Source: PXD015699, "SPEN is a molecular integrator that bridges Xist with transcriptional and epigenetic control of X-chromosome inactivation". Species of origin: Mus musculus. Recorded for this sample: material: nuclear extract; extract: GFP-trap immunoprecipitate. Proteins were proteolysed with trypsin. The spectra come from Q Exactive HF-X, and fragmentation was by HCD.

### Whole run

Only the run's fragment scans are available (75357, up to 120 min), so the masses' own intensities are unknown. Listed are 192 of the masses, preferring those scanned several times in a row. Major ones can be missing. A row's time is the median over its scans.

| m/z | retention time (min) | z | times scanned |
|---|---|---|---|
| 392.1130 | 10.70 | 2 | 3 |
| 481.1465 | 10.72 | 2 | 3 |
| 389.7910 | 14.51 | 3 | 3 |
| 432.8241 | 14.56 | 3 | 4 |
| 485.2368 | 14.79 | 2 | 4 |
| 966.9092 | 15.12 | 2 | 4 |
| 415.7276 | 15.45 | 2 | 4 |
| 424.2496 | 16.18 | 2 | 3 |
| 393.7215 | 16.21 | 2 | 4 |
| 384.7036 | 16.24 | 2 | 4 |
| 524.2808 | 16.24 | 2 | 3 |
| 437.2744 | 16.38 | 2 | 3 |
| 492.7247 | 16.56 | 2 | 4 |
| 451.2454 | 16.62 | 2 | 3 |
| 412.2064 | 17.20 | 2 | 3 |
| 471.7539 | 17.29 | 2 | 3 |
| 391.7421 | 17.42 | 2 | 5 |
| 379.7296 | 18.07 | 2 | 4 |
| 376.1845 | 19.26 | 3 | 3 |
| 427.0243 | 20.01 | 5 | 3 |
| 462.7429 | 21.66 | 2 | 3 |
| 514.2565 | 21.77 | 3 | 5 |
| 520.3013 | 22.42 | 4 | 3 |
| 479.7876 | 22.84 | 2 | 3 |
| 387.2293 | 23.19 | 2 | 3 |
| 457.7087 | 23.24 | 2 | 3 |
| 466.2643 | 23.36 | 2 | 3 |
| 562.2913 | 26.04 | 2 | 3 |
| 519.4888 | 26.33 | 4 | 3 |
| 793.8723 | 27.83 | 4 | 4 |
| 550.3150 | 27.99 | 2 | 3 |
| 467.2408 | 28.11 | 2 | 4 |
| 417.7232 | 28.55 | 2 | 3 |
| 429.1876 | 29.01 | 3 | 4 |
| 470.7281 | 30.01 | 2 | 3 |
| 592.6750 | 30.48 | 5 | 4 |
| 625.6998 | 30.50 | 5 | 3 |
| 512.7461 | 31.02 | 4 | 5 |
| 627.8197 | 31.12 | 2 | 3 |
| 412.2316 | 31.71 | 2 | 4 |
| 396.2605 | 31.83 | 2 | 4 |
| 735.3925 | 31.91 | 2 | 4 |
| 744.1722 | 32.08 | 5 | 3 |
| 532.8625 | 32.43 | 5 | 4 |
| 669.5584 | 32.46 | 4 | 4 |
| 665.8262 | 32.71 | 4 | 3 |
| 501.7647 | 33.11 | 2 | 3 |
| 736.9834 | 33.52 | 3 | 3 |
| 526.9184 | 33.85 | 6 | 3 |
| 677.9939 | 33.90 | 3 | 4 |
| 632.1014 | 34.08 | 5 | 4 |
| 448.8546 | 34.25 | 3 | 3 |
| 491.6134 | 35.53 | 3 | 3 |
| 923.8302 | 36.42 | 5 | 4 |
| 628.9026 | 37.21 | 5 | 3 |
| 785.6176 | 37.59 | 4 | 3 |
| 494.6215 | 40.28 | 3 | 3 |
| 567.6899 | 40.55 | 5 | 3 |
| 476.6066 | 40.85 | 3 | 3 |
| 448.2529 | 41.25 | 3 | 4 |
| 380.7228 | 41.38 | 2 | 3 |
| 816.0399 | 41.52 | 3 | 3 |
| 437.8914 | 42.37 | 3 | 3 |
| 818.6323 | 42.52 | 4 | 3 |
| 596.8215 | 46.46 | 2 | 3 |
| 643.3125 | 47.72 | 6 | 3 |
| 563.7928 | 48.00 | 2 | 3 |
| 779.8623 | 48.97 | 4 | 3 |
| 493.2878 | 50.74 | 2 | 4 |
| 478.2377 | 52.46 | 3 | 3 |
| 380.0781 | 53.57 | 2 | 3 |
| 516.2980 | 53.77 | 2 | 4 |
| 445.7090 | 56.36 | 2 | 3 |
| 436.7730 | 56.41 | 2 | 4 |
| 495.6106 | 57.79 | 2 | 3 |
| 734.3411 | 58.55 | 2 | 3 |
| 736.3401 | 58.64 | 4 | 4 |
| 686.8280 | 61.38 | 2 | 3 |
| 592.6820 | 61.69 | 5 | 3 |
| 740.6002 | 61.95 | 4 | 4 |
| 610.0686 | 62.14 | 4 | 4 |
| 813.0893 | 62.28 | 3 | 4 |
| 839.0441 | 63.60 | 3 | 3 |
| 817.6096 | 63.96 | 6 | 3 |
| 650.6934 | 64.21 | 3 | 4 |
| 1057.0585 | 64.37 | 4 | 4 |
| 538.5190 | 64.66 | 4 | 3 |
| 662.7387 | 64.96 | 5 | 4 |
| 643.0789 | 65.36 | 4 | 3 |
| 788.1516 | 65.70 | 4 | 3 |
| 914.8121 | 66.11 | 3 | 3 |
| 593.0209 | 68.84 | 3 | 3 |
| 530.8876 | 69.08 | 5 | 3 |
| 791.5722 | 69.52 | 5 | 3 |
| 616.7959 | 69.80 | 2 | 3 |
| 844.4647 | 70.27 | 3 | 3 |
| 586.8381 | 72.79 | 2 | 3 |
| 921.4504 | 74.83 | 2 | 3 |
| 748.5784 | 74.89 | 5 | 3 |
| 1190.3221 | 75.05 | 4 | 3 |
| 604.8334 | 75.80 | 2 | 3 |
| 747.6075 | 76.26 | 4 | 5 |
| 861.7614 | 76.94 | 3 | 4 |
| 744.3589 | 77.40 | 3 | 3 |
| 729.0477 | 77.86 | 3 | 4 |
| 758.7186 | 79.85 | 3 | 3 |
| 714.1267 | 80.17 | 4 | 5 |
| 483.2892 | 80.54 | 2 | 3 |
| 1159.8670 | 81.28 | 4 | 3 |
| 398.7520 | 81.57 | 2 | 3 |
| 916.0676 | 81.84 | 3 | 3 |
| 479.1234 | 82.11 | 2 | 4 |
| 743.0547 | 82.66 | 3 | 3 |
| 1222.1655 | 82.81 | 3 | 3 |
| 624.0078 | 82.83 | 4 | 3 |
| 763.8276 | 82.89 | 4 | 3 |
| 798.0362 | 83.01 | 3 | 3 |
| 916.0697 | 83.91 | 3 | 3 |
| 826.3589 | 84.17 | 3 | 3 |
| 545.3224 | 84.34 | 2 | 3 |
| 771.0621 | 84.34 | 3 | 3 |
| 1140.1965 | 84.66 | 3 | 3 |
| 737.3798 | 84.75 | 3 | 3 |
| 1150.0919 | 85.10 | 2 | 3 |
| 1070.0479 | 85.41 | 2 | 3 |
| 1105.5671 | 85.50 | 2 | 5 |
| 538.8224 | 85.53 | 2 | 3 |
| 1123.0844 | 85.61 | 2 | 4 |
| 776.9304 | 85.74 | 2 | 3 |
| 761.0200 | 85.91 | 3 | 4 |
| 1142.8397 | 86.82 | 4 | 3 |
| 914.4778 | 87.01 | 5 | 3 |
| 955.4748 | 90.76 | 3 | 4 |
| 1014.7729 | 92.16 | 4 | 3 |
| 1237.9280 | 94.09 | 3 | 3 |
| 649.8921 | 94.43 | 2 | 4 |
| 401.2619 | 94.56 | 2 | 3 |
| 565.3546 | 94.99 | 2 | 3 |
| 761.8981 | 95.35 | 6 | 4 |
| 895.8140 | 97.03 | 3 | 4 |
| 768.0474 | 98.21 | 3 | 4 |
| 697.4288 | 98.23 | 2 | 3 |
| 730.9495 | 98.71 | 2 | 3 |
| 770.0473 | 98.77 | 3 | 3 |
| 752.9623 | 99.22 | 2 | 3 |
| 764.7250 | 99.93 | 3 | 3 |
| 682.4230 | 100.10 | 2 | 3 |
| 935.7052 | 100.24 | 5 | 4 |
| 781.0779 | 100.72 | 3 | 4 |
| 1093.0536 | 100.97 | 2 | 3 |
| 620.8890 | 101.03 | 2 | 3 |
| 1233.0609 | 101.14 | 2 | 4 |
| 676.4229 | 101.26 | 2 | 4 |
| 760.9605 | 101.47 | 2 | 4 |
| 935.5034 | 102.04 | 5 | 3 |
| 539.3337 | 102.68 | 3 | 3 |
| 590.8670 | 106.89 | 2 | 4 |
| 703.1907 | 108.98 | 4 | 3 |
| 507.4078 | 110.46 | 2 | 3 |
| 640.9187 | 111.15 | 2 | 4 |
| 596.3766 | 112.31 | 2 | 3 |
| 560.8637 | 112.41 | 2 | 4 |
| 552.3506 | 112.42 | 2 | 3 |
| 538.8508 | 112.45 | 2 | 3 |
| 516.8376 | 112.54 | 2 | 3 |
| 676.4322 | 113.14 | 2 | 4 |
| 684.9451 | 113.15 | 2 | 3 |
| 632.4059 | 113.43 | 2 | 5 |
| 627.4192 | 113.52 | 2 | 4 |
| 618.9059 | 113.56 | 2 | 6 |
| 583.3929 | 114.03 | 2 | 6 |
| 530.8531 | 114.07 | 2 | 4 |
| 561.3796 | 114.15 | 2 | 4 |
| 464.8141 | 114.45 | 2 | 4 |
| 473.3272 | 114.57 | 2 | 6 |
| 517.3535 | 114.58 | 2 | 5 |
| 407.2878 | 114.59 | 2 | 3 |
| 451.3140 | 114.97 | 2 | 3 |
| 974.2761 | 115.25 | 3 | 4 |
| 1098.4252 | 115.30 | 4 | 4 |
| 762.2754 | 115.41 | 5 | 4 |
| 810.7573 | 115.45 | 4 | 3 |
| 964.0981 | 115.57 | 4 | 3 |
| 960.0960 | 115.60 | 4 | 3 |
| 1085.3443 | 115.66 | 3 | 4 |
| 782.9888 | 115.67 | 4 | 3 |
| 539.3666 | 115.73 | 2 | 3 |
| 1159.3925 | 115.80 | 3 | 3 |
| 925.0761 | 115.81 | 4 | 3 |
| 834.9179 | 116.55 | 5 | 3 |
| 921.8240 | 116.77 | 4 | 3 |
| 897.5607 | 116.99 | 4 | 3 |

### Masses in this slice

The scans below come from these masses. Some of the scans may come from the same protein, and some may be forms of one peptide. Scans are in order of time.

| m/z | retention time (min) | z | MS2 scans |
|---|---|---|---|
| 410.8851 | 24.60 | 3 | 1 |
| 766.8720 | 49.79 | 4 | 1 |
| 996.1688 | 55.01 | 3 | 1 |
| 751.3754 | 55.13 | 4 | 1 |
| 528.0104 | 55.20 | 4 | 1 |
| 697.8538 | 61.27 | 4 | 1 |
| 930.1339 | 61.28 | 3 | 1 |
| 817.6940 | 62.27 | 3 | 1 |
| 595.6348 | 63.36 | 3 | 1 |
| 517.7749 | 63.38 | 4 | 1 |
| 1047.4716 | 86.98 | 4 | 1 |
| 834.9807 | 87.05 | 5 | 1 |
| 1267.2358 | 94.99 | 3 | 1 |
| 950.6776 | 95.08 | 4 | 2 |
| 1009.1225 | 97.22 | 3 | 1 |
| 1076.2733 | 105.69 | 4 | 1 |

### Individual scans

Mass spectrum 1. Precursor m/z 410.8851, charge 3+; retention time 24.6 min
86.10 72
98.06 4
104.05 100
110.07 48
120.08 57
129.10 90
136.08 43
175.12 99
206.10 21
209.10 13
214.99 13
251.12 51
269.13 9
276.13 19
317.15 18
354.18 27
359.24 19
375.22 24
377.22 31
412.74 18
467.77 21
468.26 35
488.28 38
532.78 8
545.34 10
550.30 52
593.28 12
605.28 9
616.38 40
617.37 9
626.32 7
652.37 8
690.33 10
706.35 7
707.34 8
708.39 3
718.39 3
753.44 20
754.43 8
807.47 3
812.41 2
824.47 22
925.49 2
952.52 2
Proposed peptides:
1) MFQAHKEAIR [0.99]
From: pre-mRNA 3' end processing protein WDR33 (Wdr33, Q8K4P0)
Matched peaks: 104.05 = Imm-M, 175.12 = y1, 86.10 = Imm-L/I, 120.08 = Imm-F, 550.30 = y9^2, 251.12 = a2, 110.07 = Imm-H, 616.38 = y5, 488.28 = y4, 468.26 = y8-NH3^2, 377.22 = y6^2, 824.47 = y7, 467.77 = y8-H2O^2, 753.44 = y6, 359.24 = y3, 276.13 = int(FQ), 412.74 = y7^2, 209.10 = int(AH)

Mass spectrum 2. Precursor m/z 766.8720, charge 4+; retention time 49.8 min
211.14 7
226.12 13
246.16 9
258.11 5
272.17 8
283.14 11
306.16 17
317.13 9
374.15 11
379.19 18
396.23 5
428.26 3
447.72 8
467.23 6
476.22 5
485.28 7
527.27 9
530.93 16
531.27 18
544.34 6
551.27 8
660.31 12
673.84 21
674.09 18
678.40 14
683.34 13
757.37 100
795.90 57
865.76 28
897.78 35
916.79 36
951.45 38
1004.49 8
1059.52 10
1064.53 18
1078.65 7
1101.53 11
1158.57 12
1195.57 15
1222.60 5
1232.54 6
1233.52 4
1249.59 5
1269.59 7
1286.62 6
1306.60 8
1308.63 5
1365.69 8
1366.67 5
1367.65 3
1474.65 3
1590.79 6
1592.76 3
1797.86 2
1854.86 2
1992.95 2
Proposed peptides:
1) GMQGPPGPRENQGPAPQGLMIGHPPQEMR [0.99]
From: pre-mRNA 3' end processing protein WDR33 (Wdr33, Q8K4P0)
Matched peaks: 757.37 = y6, 795.90 = y14^2, 951.45 = y8, 916.79 = y26^3, 897.78 = y25^3, 1064.53 = y9, 531.27 = y14^3+i, 379.19 = y6^2, 306.16 = y2, 530.93 = y14^3, 1195.57 = y10, 226.12 = int(PQ), 683.34 = y12^2, 660.31 = y5, 374.15 = b4, 283.14 = int(QGP), 317.13 = b3, 1365.69 = y12, 447.72 = y7^2, 1306.60 = b13, 1590.79 = y14, 1232.54 = b12-NH3, 396.23 = int(PQGL), 476.22 = y8^2, 1249.59 = b12

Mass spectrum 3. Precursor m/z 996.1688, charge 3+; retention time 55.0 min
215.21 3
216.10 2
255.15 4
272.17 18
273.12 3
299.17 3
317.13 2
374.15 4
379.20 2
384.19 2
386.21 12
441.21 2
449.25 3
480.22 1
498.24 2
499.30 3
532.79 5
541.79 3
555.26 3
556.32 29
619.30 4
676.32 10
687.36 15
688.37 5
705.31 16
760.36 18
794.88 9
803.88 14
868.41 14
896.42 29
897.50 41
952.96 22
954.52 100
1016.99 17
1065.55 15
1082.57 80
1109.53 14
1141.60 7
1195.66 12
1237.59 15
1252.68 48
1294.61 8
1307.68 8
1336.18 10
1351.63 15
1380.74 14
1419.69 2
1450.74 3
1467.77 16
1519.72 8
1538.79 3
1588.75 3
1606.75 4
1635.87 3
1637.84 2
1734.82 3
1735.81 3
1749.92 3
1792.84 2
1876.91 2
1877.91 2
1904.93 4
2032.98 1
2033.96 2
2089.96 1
Proposed peptides:
1) GMQGPPHPHGIQGGPASQGIQGPLMGLNPR [0.99]
From: pre-mRNA 3' end processing protein WDR33 (Wdr33, Q8K4P0)
Matched peaks: 954.52 = y9, 1082.57 = y10, 1252.68 = y12, 897.50 = y8, 556.32 = y5, 896.42 = b19^2, 952.96 = b20^2, 760.36 = b16^2, 272.17 = y2, 1016.99 = b21^2, 1467.77 = y14, 705.31 = b7, 1237.59 = b12, 1351.63 = b14, 687.36 = y6, 1065.55 = y10-NH3, 803.88 = b17^2, 1380.74 = y13, 1109.53 = b11, 1195.66 = y11, 386.21 = y3, 676.32 = b14^2, 794.88 = b17-H2O^2, 1519.72 = b16, 1294.61 = b13, 1141.60 = y23^2, 1904.93 = b20, 1606.75 = b17, 255.15 = y2-NH3, 374.15 = b4, 619.30 = b12^2, 541.79 = y10^2, 1749.92 = y18, 1588.75 = b17-H2O, 1635.87 = y16, 273.12 = int(SQG), 1450.74 = y14-NH3, 499.30 = y4, 299.17 = int(GIQ), 1734.82 = b18, 1538.79 = y15, 449.25 = y8^2, 555.26 = b11^2, 216.10 = int(SQ), 384.19 = int(PASQ), 317.13 = b3, 441.21 = int(PASQG), 1877.91 = a20+i, 1876.91 = a20, 2032.98 = b21

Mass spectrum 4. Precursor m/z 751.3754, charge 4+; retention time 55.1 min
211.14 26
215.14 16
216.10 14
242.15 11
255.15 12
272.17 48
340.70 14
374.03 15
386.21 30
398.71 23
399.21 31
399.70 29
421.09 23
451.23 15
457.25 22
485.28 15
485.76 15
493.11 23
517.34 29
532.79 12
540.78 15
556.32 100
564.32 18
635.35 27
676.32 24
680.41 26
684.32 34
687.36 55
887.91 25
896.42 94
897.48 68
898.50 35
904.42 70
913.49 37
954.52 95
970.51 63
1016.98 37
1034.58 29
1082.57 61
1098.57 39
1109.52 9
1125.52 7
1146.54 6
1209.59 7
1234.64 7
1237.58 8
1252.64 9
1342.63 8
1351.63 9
Relative to scan 3, the neutral mass is about 15.99 Da heavier. The peaks in common include scan 3's b12, b14, b14^2, b19^2, b21^2, y2, y3 and y5. Moved by the same mass, divided by the ion's charge: scan 3's y8 to 913.49, y8^2 to 457.25, y9 to 970.51, y10 to 1098.57.
Proposed peptides:
1) GMQGPPHPHGIQGGPASQGIQGPLM(ox)GLNPR [0.85]
From: pre-mRNA 3' end processing protein WDR33 (Wdr33, Q8K4P0)
Matched peaks: 556.32 = y5, 896.42 = b19^2, 970.51 = y9, 272.17 = y2, 1098.57 = y10, 1016.98 = b21^2, 913.49 = y8, 386.21 = y3, 1034.58 = y10-CH4SO, 211.14 = int(PL), 887.91 = b19-NH3^2, 676.32 = b14^2, 457.25 = y8^2, 485.76 = y9^2, 216.10 = int(SQ), 255.15 = y2-NH3, 242.15 = int(IQ), 1351.63 = b14, 1237.58 = b12, 1209.59 = a12

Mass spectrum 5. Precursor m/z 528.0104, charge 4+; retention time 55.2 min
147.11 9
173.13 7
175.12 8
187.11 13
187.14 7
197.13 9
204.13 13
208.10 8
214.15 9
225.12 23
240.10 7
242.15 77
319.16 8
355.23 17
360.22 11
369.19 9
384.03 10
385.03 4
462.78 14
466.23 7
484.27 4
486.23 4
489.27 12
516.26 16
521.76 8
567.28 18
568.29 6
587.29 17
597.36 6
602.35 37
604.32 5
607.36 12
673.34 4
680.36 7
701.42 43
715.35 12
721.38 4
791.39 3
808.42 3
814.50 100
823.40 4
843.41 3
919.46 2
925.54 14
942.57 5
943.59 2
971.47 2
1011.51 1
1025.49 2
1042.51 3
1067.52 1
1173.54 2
Proposed peptides:
1) RPDFAQQQAMQQLTFDGK [0.99]
From: pre-mRNA 3' end processing protein WDR33 (Wdr33, Q8K4P0)
Matched peaks: 567.28 = y5, 587.29 = b5, 516.26 = b4, 187.11 = y2-NH3, 204.13 = y2, 715.35 = b6, 147.11 = y1, 369.19 = b3, 319.16 = y3, 521.76 = b9^2, 680.36 = y6, 466.23 = y4, 486.23 = b8^2, 1042.51 = b9, 791.39 = y7-NH3, 843.41 = b7, 808.42 = y7, 971.47 = b8, 919.46 = y8-NH3, 1173.54 = b10, 1025.49 = b9-NH3, 1067.52 = y9
Probably co-isolated: LQLVLEAAAK (2+, m/z 528.33): 242.15 = b2, 355.23 = b3, 360.22 = y4, 489.27 = y5, 602.35 = y6, 701.42 = y7, 814.50 = y8, 942.57 = y9

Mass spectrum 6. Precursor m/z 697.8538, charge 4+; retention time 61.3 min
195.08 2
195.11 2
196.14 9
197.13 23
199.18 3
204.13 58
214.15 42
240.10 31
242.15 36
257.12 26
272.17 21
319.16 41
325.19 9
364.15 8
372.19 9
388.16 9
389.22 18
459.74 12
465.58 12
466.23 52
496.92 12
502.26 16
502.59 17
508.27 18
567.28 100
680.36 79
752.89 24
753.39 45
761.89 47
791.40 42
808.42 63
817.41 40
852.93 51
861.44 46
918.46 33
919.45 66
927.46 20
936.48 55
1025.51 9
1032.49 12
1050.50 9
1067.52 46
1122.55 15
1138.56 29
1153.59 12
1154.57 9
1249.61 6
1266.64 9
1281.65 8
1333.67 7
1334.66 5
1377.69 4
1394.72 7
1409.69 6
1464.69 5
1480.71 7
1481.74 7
Relative to scan 5, the neutral mass is about 679.37 Da heavier. Recurring here: that scan's y2, y3, y4, y5, y6, y7 and y9. Moved by the same mass, divided by the ion's charge: that scan's b6 to 1394.72 (b11 here), b9^2 to 861.44 (b14^2 here).
Proposed peptides:
1) QLFYKRPDFAQQQAMQQLTFDGK [0.99]
From: pre-mRNA 3' end processing protein WDR33 (Wdr33, Q8K4P0)
Matched peaks: 567.28 = y5, 680.36 = y6, 919.45 = y8-NH3, 808.42 = y7, 204.13 = y2, 936.48 = y8, 466.23 = y4, 852.93 = b14-NH3^2, 761.89 = b12^2, 861.44 = b14^2, 1067.52 = y9, 753.39 = b12-NH3^2, 214.15 = a2, 791.40 = y7-NH3, 319.16 = y3, 817.41 = b13-NH3^2, 242.15 = b2, 918.46 = y8-H2O, 1138.56 = y10, 257.12 = int(QQ), 752.89 = b12-H2O^2, 508.27 = b12^3, 389.22 = b3, 459.74 = y8-H2O^2, 465.58 = b11^3, 372.19 = b3-NH3, 1050.50 = y9-NH3, 388.16 = int(MQQ), 364.15 = int(TFD), 1394.72 = b11, 1377.69 = b11-NH3

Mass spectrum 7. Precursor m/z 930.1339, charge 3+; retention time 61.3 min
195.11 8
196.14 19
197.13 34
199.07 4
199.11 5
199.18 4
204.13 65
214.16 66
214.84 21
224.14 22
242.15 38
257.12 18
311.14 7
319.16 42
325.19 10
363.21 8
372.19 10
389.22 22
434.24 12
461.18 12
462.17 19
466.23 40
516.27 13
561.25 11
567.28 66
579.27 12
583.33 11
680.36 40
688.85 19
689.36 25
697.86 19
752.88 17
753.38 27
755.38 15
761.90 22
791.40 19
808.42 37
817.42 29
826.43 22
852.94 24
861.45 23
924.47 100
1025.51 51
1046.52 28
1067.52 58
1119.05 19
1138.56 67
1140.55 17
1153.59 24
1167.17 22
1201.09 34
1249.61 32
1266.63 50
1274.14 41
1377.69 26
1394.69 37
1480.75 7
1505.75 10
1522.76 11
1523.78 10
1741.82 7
The same neutral mass as scan 6, in a different charge state and at about the same time. The peaks in common include scan 6's y2, y3, y4, y5, y6, y7, y9 and y10.
Proposed peptides:
1) QLFYKRPDFAQQQAMQQLTFDGK [0.99]
From: pre-mRNA 3' end processing protein WDR33 (Wdr33, Q8K4P0)
Matched peaks: 924.47 = p-NH3^3, 1138.56 = y10, 214.16 = a2, 567.28 = y5, 204.13 = y2, 1067.52 = y9, 1266.63 = y11, 319.16 = y3, 1274.14 = y21^2, 680.36 = y6, 466.23 = y4, 242.15 = b2, 808.42 = y7, 1394.69 = y12, 1249.61 = y11-NH3, 817.42 = b13-NH3^2, 1046.52 = b17-NH3^2, 753.38 = b12-NH3^2, 1377.69 = b11-NH3, 689.36 = b11-NH3^2, 852.94 = b14-NH3^2, 1153.59 = b19-NH3^2, 861.45 = b14^2, 761.90 = b12^2, 389.22 = b3, 224.14 = b2-H2O, 697.86 = b11^2, 688.85 = b11-H2O^2, 791.40 = y7-NH3, 1119.05 = y19^2, 257.12 = int(QQ), 752.88 = b12-H2O^2, 516.27 = b8-NH3^2, 1522.76 = b12, 372.19 = b3-NH3, 1505.75 = b12-NH3, 311.14 = int(FY)

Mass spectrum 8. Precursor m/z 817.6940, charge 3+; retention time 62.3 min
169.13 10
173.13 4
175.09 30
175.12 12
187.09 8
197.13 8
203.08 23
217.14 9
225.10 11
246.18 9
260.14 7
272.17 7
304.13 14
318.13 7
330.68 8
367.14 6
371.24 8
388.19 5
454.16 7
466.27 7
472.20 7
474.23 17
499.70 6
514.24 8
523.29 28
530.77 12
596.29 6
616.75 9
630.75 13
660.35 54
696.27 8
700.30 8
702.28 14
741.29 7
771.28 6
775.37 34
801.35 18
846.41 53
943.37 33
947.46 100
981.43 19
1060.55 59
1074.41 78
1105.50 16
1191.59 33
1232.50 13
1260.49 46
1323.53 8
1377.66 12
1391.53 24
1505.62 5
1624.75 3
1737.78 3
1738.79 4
Proposed peptides:
1) AMTWSHNDMWMLTADHGGYVK [0.99]
From: pre-mRNA 3' end processing protein WDR33 (Wdr33, Q8K4P0)
Matched peaks: 947.46 = y9, 1074.41 = b9, 1060.55 = y10, 660.35 = y6, 846.41 = y8, 1260.49 = b10, 775.37 = y7, 1191.59 = y11, 943.37 = b8, 175.09 = a2, 523.29 = y5, 1391.53 = b11, 203.08 = b2, 981.43 = y17^2, 474.23 = y9^2, 304.13 = b3, 630.75 = b10^2, 1232.50 = a10, 1377.66 = y12, 530.77 = y10^2, 225.10 = int(SH), 246.18 = y2, 696.27 = b11^2, 330.68 = y6^2, 318.13 = int(MW), 454.16 = int(SHND), 466.27 = y4, 596.29 = y11^2, 367.14 = int(HND), 388.19 = y7^2, 1738.79 = y15+i, 1737.78 = y15

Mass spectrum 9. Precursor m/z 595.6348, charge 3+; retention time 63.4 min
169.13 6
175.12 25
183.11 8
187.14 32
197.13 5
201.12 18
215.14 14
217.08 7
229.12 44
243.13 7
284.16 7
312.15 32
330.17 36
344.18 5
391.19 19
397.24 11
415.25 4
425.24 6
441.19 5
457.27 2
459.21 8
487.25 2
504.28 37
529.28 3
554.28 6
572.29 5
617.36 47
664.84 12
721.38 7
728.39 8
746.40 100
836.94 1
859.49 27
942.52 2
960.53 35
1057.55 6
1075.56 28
Proposed peptides:
1) (ac)-ATEIGSPPRFFHMPR [0.60]
From: pre-mRNA 3' end processing protein WDR33 (Wdr33, Q8K4P0), if the peptide is right
Matched peaks: 175.12 = y1, 664.84 = y11^2, 721.38 = y12^2, 487.25 = y7-NH3^2
Probably co-isolated: IDTIEIITDR (2+, m/z 594.83): 229.12 = b2, 330.17 = b3, 391.19 = y3, 504.28 = y4, 572.29 = b5, 617.36 = y5, 746.40 = y6, 859.49 = y7, 960.53 = y8, 1075.56 = y9

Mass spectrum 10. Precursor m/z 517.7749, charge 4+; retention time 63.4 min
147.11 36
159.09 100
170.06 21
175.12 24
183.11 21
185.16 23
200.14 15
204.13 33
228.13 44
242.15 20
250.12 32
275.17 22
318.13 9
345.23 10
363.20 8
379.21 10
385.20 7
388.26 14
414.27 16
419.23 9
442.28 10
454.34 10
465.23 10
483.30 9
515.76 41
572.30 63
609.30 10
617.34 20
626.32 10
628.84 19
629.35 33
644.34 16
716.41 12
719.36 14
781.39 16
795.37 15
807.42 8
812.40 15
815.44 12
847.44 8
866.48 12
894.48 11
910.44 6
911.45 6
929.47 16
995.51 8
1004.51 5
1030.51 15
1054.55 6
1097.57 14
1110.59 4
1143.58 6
Proposed peptides:
1) LNLNGNWLLTASRDHLCK [0.99]
From: pre-mRNA 3' end processing protein WDR33 (Wdr33, Q8K4P0)
Matched peaks: 159.09 = Imm-W, 572.30 = y10^2, 228.13 = b2, 515.76 = y9^2, 147.11 = y1, 250.12 = y2, 628.84 = y11^2, 929.47 = y8, 200.14 = a2, 1030.51 = y9, 812.40 = b7, 795.37 = b7-NH3, 465.23 = y8^2, 609.30 = b6-NH3, 626.32 = b6, 363.20 = y3, 807.42 = y14^2, 1143.58 = y10, 911.45 = y8-H2O

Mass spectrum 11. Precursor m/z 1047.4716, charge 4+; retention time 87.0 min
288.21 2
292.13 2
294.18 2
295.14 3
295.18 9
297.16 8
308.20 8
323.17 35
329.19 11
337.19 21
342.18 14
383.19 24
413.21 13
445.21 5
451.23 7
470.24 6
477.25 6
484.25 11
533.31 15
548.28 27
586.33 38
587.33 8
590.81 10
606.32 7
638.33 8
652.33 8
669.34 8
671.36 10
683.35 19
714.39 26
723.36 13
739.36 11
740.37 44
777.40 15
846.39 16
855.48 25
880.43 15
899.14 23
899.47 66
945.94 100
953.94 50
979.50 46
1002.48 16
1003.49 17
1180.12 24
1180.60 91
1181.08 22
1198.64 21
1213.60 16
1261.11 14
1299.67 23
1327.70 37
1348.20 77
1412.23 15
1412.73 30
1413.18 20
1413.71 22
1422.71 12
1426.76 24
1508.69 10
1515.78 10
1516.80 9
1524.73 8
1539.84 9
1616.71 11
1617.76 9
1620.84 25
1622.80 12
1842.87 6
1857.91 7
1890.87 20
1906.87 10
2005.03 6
Proposed peptides:
1) LAMEQEQM(ox)GKDESSEIEMTIPGLDWGMEEVMQKDQK [0.35]
2) LAMEQEQMGKDESSEIEM(ox)TIPGLDWGMEEVMQKDQK [0.25]
The doubt is over which residue is modified.
From: pre-mRNA 3' end processing protein WDR33 (Wdr33, Q8K4P0), if the peptide is right
Matched peaks, assuming the first: 945.94 = y16^2, 1890.87 = y16, 1002.48 = y17^2, 777.40 = y6, 1508.69 = y12, 445.21 = b4

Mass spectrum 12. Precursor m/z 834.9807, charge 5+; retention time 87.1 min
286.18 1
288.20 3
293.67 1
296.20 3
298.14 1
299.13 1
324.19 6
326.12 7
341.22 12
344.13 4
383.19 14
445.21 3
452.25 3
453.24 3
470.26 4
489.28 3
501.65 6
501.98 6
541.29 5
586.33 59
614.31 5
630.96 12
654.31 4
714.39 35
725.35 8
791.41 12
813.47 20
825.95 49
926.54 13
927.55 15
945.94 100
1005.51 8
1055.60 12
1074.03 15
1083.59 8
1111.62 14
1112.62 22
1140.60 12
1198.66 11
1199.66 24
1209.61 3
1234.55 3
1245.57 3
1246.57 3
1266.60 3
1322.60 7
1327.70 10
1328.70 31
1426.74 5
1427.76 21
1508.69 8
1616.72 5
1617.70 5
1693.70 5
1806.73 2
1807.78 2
Proposed peptides:
1) LAMEQEQMGKDESSEIEMTIPGLDWGMEEVMQKDQK [0.60]
From: pre-mRNA 3' end processing protein WDR33 (Wdr33, Q8K4P0), if the peptide is right
Matched peaks: 945.94 = y16^2, 383.19 = int(PGLD), 630.96 = y16^3, 1005.51 = y8, 1508.69 = y12, 1322.60 = y11, 1693.70 = b15, 445.21 = b4

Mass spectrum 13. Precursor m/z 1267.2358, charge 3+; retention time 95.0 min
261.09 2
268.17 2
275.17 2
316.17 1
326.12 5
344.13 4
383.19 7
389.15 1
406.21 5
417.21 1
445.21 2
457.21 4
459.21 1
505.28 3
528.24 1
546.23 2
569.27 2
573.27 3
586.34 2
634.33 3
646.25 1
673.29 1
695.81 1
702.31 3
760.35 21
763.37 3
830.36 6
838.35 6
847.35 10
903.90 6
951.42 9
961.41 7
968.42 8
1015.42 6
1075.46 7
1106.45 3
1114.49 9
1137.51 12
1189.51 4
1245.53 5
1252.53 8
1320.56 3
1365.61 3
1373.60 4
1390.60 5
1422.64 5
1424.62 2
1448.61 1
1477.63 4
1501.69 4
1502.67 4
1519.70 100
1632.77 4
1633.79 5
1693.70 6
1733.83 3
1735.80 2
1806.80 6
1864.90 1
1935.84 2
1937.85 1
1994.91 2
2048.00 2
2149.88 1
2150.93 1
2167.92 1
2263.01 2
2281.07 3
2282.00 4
Proposed peptides:
1) LAMEQEQMGKDESSEIEMTIPGLDWGMEEVMQK [0.99]
From: pre-mRNA 3' end processing protein WDR33 (Wdr33, Q8K4P0)
Matched peaks: 1519.70 = y13, 760.35 = y13^2, 1137.51 = y9, 847.35 = b15^2, 951.42 = y8, 968.42 = b17^2, 1252.53 = y10, 1075.46 = b19-H2O^2, 383.19 = int(PGLD), 961.41 = b8, 1693.70 = b15, 838.35 = b15-H2O^2, 1806.80 = b16, 903.90 = b16^2, 830.36 = b7, 1422.64 = y12, 1633.79 = y14+i, 1390.60 = b12, 406.21 = y3, 1502.67 = y13-NH3, 1632.77 = y14, 1477.63 = b13, 1501.69 = y13-H2O, 702.31 = b6, 763.37 = y6, 1733.83 = y15, 1365.61 = y11, 573.27 = b5, 505.28 = y4, 634.33 = y5, 569.27 = int(PGLDW), 445.21 = b4, 261.09 = int(ME), 1935.84 = b17, 275.17 = y2, 2263.01 = b20-H2O, 268.17 = int(IPG), 389.15 = int(MEQ), 2149.88 = b19-H2O, 2167.92 = b19, 316.17 = b3, 459.21 = int(SEIE), 695.81 = b12^2

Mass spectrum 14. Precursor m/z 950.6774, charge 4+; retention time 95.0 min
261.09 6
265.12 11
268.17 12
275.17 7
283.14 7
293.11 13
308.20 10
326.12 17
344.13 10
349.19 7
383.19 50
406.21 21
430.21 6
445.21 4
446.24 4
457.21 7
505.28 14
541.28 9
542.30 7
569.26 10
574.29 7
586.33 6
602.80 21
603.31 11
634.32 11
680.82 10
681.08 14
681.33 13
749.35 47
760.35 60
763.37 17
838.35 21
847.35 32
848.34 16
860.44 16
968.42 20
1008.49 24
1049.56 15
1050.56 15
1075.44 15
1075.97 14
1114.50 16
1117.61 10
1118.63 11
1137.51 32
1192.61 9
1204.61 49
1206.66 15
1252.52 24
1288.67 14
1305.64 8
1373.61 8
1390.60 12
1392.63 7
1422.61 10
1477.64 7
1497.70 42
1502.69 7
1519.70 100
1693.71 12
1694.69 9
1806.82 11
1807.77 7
The same neutral mass as scan 13, at another charge and at about the same time. The peaks in common include that scan's y4, y5, y6, y9, y10, y12, y13 and y13^2.
Proposed peptides:
1) LAMEQEQMGKDESSEIEMTIPGLDWGMEEVMQK [0.90]
From: pre-mRNA 3' end processing protein WDR33 (Wdr33, Q8K4P0)
Matched peaks: 1519.70 = y13, 760.35 = y13^2, 383.19 = int(PGLD), 1137.51 = y9, 847.35 = b15^2, 1252.52 = y10, 406.21 = y3, 838.35 = b15-H2O^2, 968.42 = b17^2, 763.37 = y6, 1075.44 = b19-H2O^2, 505.28 = y4, 1075.97 = b19-NH3^2, 1390.60 = b12, 1693.71 = b15, 268.17 = int(IPG), 1806.82 = b16, 634.32 = y5, 569.26 = y9^2, 1422.61 = y12, 275.17 = y2, 1502.69 = y13-NH3, 1477.64 = b13, 261.09 = int(ME), 445.21 = b4

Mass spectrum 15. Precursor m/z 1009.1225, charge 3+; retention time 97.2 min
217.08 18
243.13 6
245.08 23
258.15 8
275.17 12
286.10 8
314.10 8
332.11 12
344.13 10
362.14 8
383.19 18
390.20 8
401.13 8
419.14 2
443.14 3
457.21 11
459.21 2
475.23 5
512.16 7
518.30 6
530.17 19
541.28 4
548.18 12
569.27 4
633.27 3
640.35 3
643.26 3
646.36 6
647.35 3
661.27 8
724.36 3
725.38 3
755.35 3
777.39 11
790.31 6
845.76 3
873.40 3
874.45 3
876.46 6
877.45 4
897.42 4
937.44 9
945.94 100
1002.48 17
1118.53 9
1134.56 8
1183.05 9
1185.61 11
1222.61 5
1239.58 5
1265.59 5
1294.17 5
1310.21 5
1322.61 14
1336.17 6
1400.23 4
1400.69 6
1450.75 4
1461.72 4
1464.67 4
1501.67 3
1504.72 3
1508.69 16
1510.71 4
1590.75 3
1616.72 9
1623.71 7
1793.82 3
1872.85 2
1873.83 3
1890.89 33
Proposed peptides:
1) DESSEIEMTIPGLDWGMEEVMQKDQK [0.99]
From: pre-mRNA 3' end processing protein WDR33 (Wdr33, Q8K4P0)
Matched peaks: 945.94 = y16^2, 1890.89 = y16, 245.08 = b2, 530.17 = b5-H2O, 217.08 = a2, 383.19 = int(PGLD), 1002.48 = y17^2, 1508.69 = y12, 1322.61 = y11, 332.11 = b3, 548.18 = b5, 275.17 = y2, 777.39 = y6, 344.13 = int(EMT-H2O), 937.44 = y16-NH3^2, 1183.05 = y20^2, 1118.53 = y19^2, 401.13 = b4-H2O, 390.20 = y3, 362.14 = int(EMT), 661.27 = b6, 314.10 = b3-H2O, 1134.56 = y9, 258.15 = y2-NH3, 1623.71 = y13, 243.13 = int(EI), 646.36 = y5, 518.30 = y4, 876.46 = y7, 790.31 = b7, 1265.59 = y10, 1239.58 = y21^2, 569.27 = int(PGLDW), 897.42 = y15^2, 643.26 = b6-H2O, 1793.82 = y15, 633.27 = a6, 459.21 = int(SEIE), 1872.85 = y16-H2O, 419.14 = b4

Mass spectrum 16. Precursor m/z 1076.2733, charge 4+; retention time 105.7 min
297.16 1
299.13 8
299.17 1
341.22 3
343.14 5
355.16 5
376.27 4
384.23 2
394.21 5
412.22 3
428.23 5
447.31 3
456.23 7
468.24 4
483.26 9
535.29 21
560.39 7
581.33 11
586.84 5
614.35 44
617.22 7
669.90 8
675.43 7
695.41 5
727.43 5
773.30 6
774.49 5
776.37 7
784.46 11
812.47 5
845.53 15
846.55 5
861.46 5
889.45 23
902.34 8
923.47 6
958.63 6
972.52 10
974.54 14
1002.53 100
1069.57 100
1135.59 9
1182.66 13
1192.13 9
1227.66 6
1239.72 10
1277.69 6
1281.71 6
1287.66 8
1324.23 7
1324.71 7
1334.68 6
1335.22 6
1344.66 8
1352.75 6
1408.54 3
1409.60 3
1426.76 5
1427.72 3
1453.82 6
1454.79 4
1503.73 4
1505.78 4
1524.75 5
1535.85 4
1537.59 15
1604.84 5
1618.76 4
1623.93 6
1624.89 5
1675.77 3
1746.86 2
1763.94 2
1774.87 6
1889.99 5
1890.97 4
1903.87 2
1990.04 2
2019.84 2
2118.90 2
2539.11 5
Proposed peptides:
1) DRYNLNLLPGMSEDGVEYDDLEPNSLAVIPGMGIPEQLK [0.90]
From: pre-mRNA 3' end processing protein WDR33 (Wdr33, Q8K4P0)
Matched peaks: 1069.57 = y10, 1002.53 = b8, 614.35 = y5, 889.45 = b7, 535.29 = y10^2, 974.54 = a8, 1182.66 = y11, 784.46 = y7, 972.52 = y9, 483.26 = int(PNSLA), 1287.66 = b11, 299.13 = int(PNS), 456.23 = int(PGMGI), 617.22 = int(PGMSED), 776.37 = b6, 1352.75 = y13, 1281.71 = y12, 1774.87 = b16, 727.43 = y6, 343.14 = int(PGMG), 355.16 = int(PEQ), 2539.11 = b22, 1503.73 = b13, 1535.85 = y15-NH3, 468.24 = int(IPEQ), 1618.76 = b14, 412.22 = int(PNSL), 341.22 = int(LNL), 1675.77 = b15, 1763.94 = y17, 384.23 = y7-NH3^2, 1903.87 = b17, 1746.86 = a16, 299.17 = y5-NH3^2

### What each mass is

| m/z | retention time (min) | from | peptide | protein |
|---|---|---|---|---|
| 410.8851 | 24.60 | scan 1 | MFQAHKEAIR | Wdr33 |
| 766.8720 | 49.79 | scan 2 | GMQGPPGPRENQGPAPQGLMIGHPPQEMR | Wdr33 |
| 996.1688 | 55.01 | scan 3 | GMQGPPHPHGIQGGPASQGIQGPLMGLNPR | Wdr33 |
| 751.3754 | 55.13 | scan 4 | GMQGPPHPHGIQGGPASQGIQGPLM(ox)GLNPR | Wdr33 |
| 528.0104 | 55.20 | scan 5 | RPDFAQQQAMQQLTFDGK | Wdr33 |
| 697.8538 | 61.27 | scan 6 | QLFYKRPDFAQQQAMQQLTFDGK | Wdr33 |
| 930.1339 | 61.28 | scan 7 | QLFYKRPDFAQQQAMQQLTFDGK | Wdr33 |
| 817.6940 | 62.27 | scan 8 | AMTWSHNDMWMLTADHGGYVK | Wdr33 |
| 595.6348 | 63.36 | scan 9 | (ac)-ATEIGSPPRFFHMPR (uncertain) | Wdr33, if the peptide is right |
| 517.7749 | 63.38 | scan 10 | LNLNGNWLLTASRDHLCK | Wdr33 |
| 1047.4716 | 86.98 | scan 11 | LAMEQEQM(ox)GKDESSEIEMTIPGLDWGMEEVMQKDQK (only a guess) | Wdr33, if the peptide is right |
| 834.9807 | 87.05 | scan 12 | LAMEQEQMGKDESSEIEMTIPGLDWGMEEVMQKDQK (uncertain) | Wdr33, if the peptide is right |
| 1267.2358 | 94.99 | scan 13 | LAMEQEQMGKDESSEIEMTIPGLDWGMEEVMQK | Wdr33 |
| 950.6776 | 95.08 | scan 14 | LAMEQEQMGKDESSEIEMTIPGLDWGMEEVMQK | Wdr33 |
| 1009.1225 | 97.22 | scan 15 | DESSEIEMTIPGLDWGMEEVMQKDQK | Wdr33 |
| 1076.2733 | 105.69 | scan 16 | DRYNLNLLPGMSEDGVEYDDLEPNSLAVIPGMGIPEQLK | Wdr33 |

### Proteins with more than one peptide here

- Scans 1, 2, 3, 4, 5, 6, 7, 8, 10, 13, 14, 15 and 16: 10 peptides of pre-mRNA 3' end processing protein WDR33 (Wdr33, Q8K4P0). These scans cover residues 24-46, 166-186, 197-206, 296-313, 413-487 and 747-805 of its 1330 residues. Scans 9, 11 and 12 may belong here too.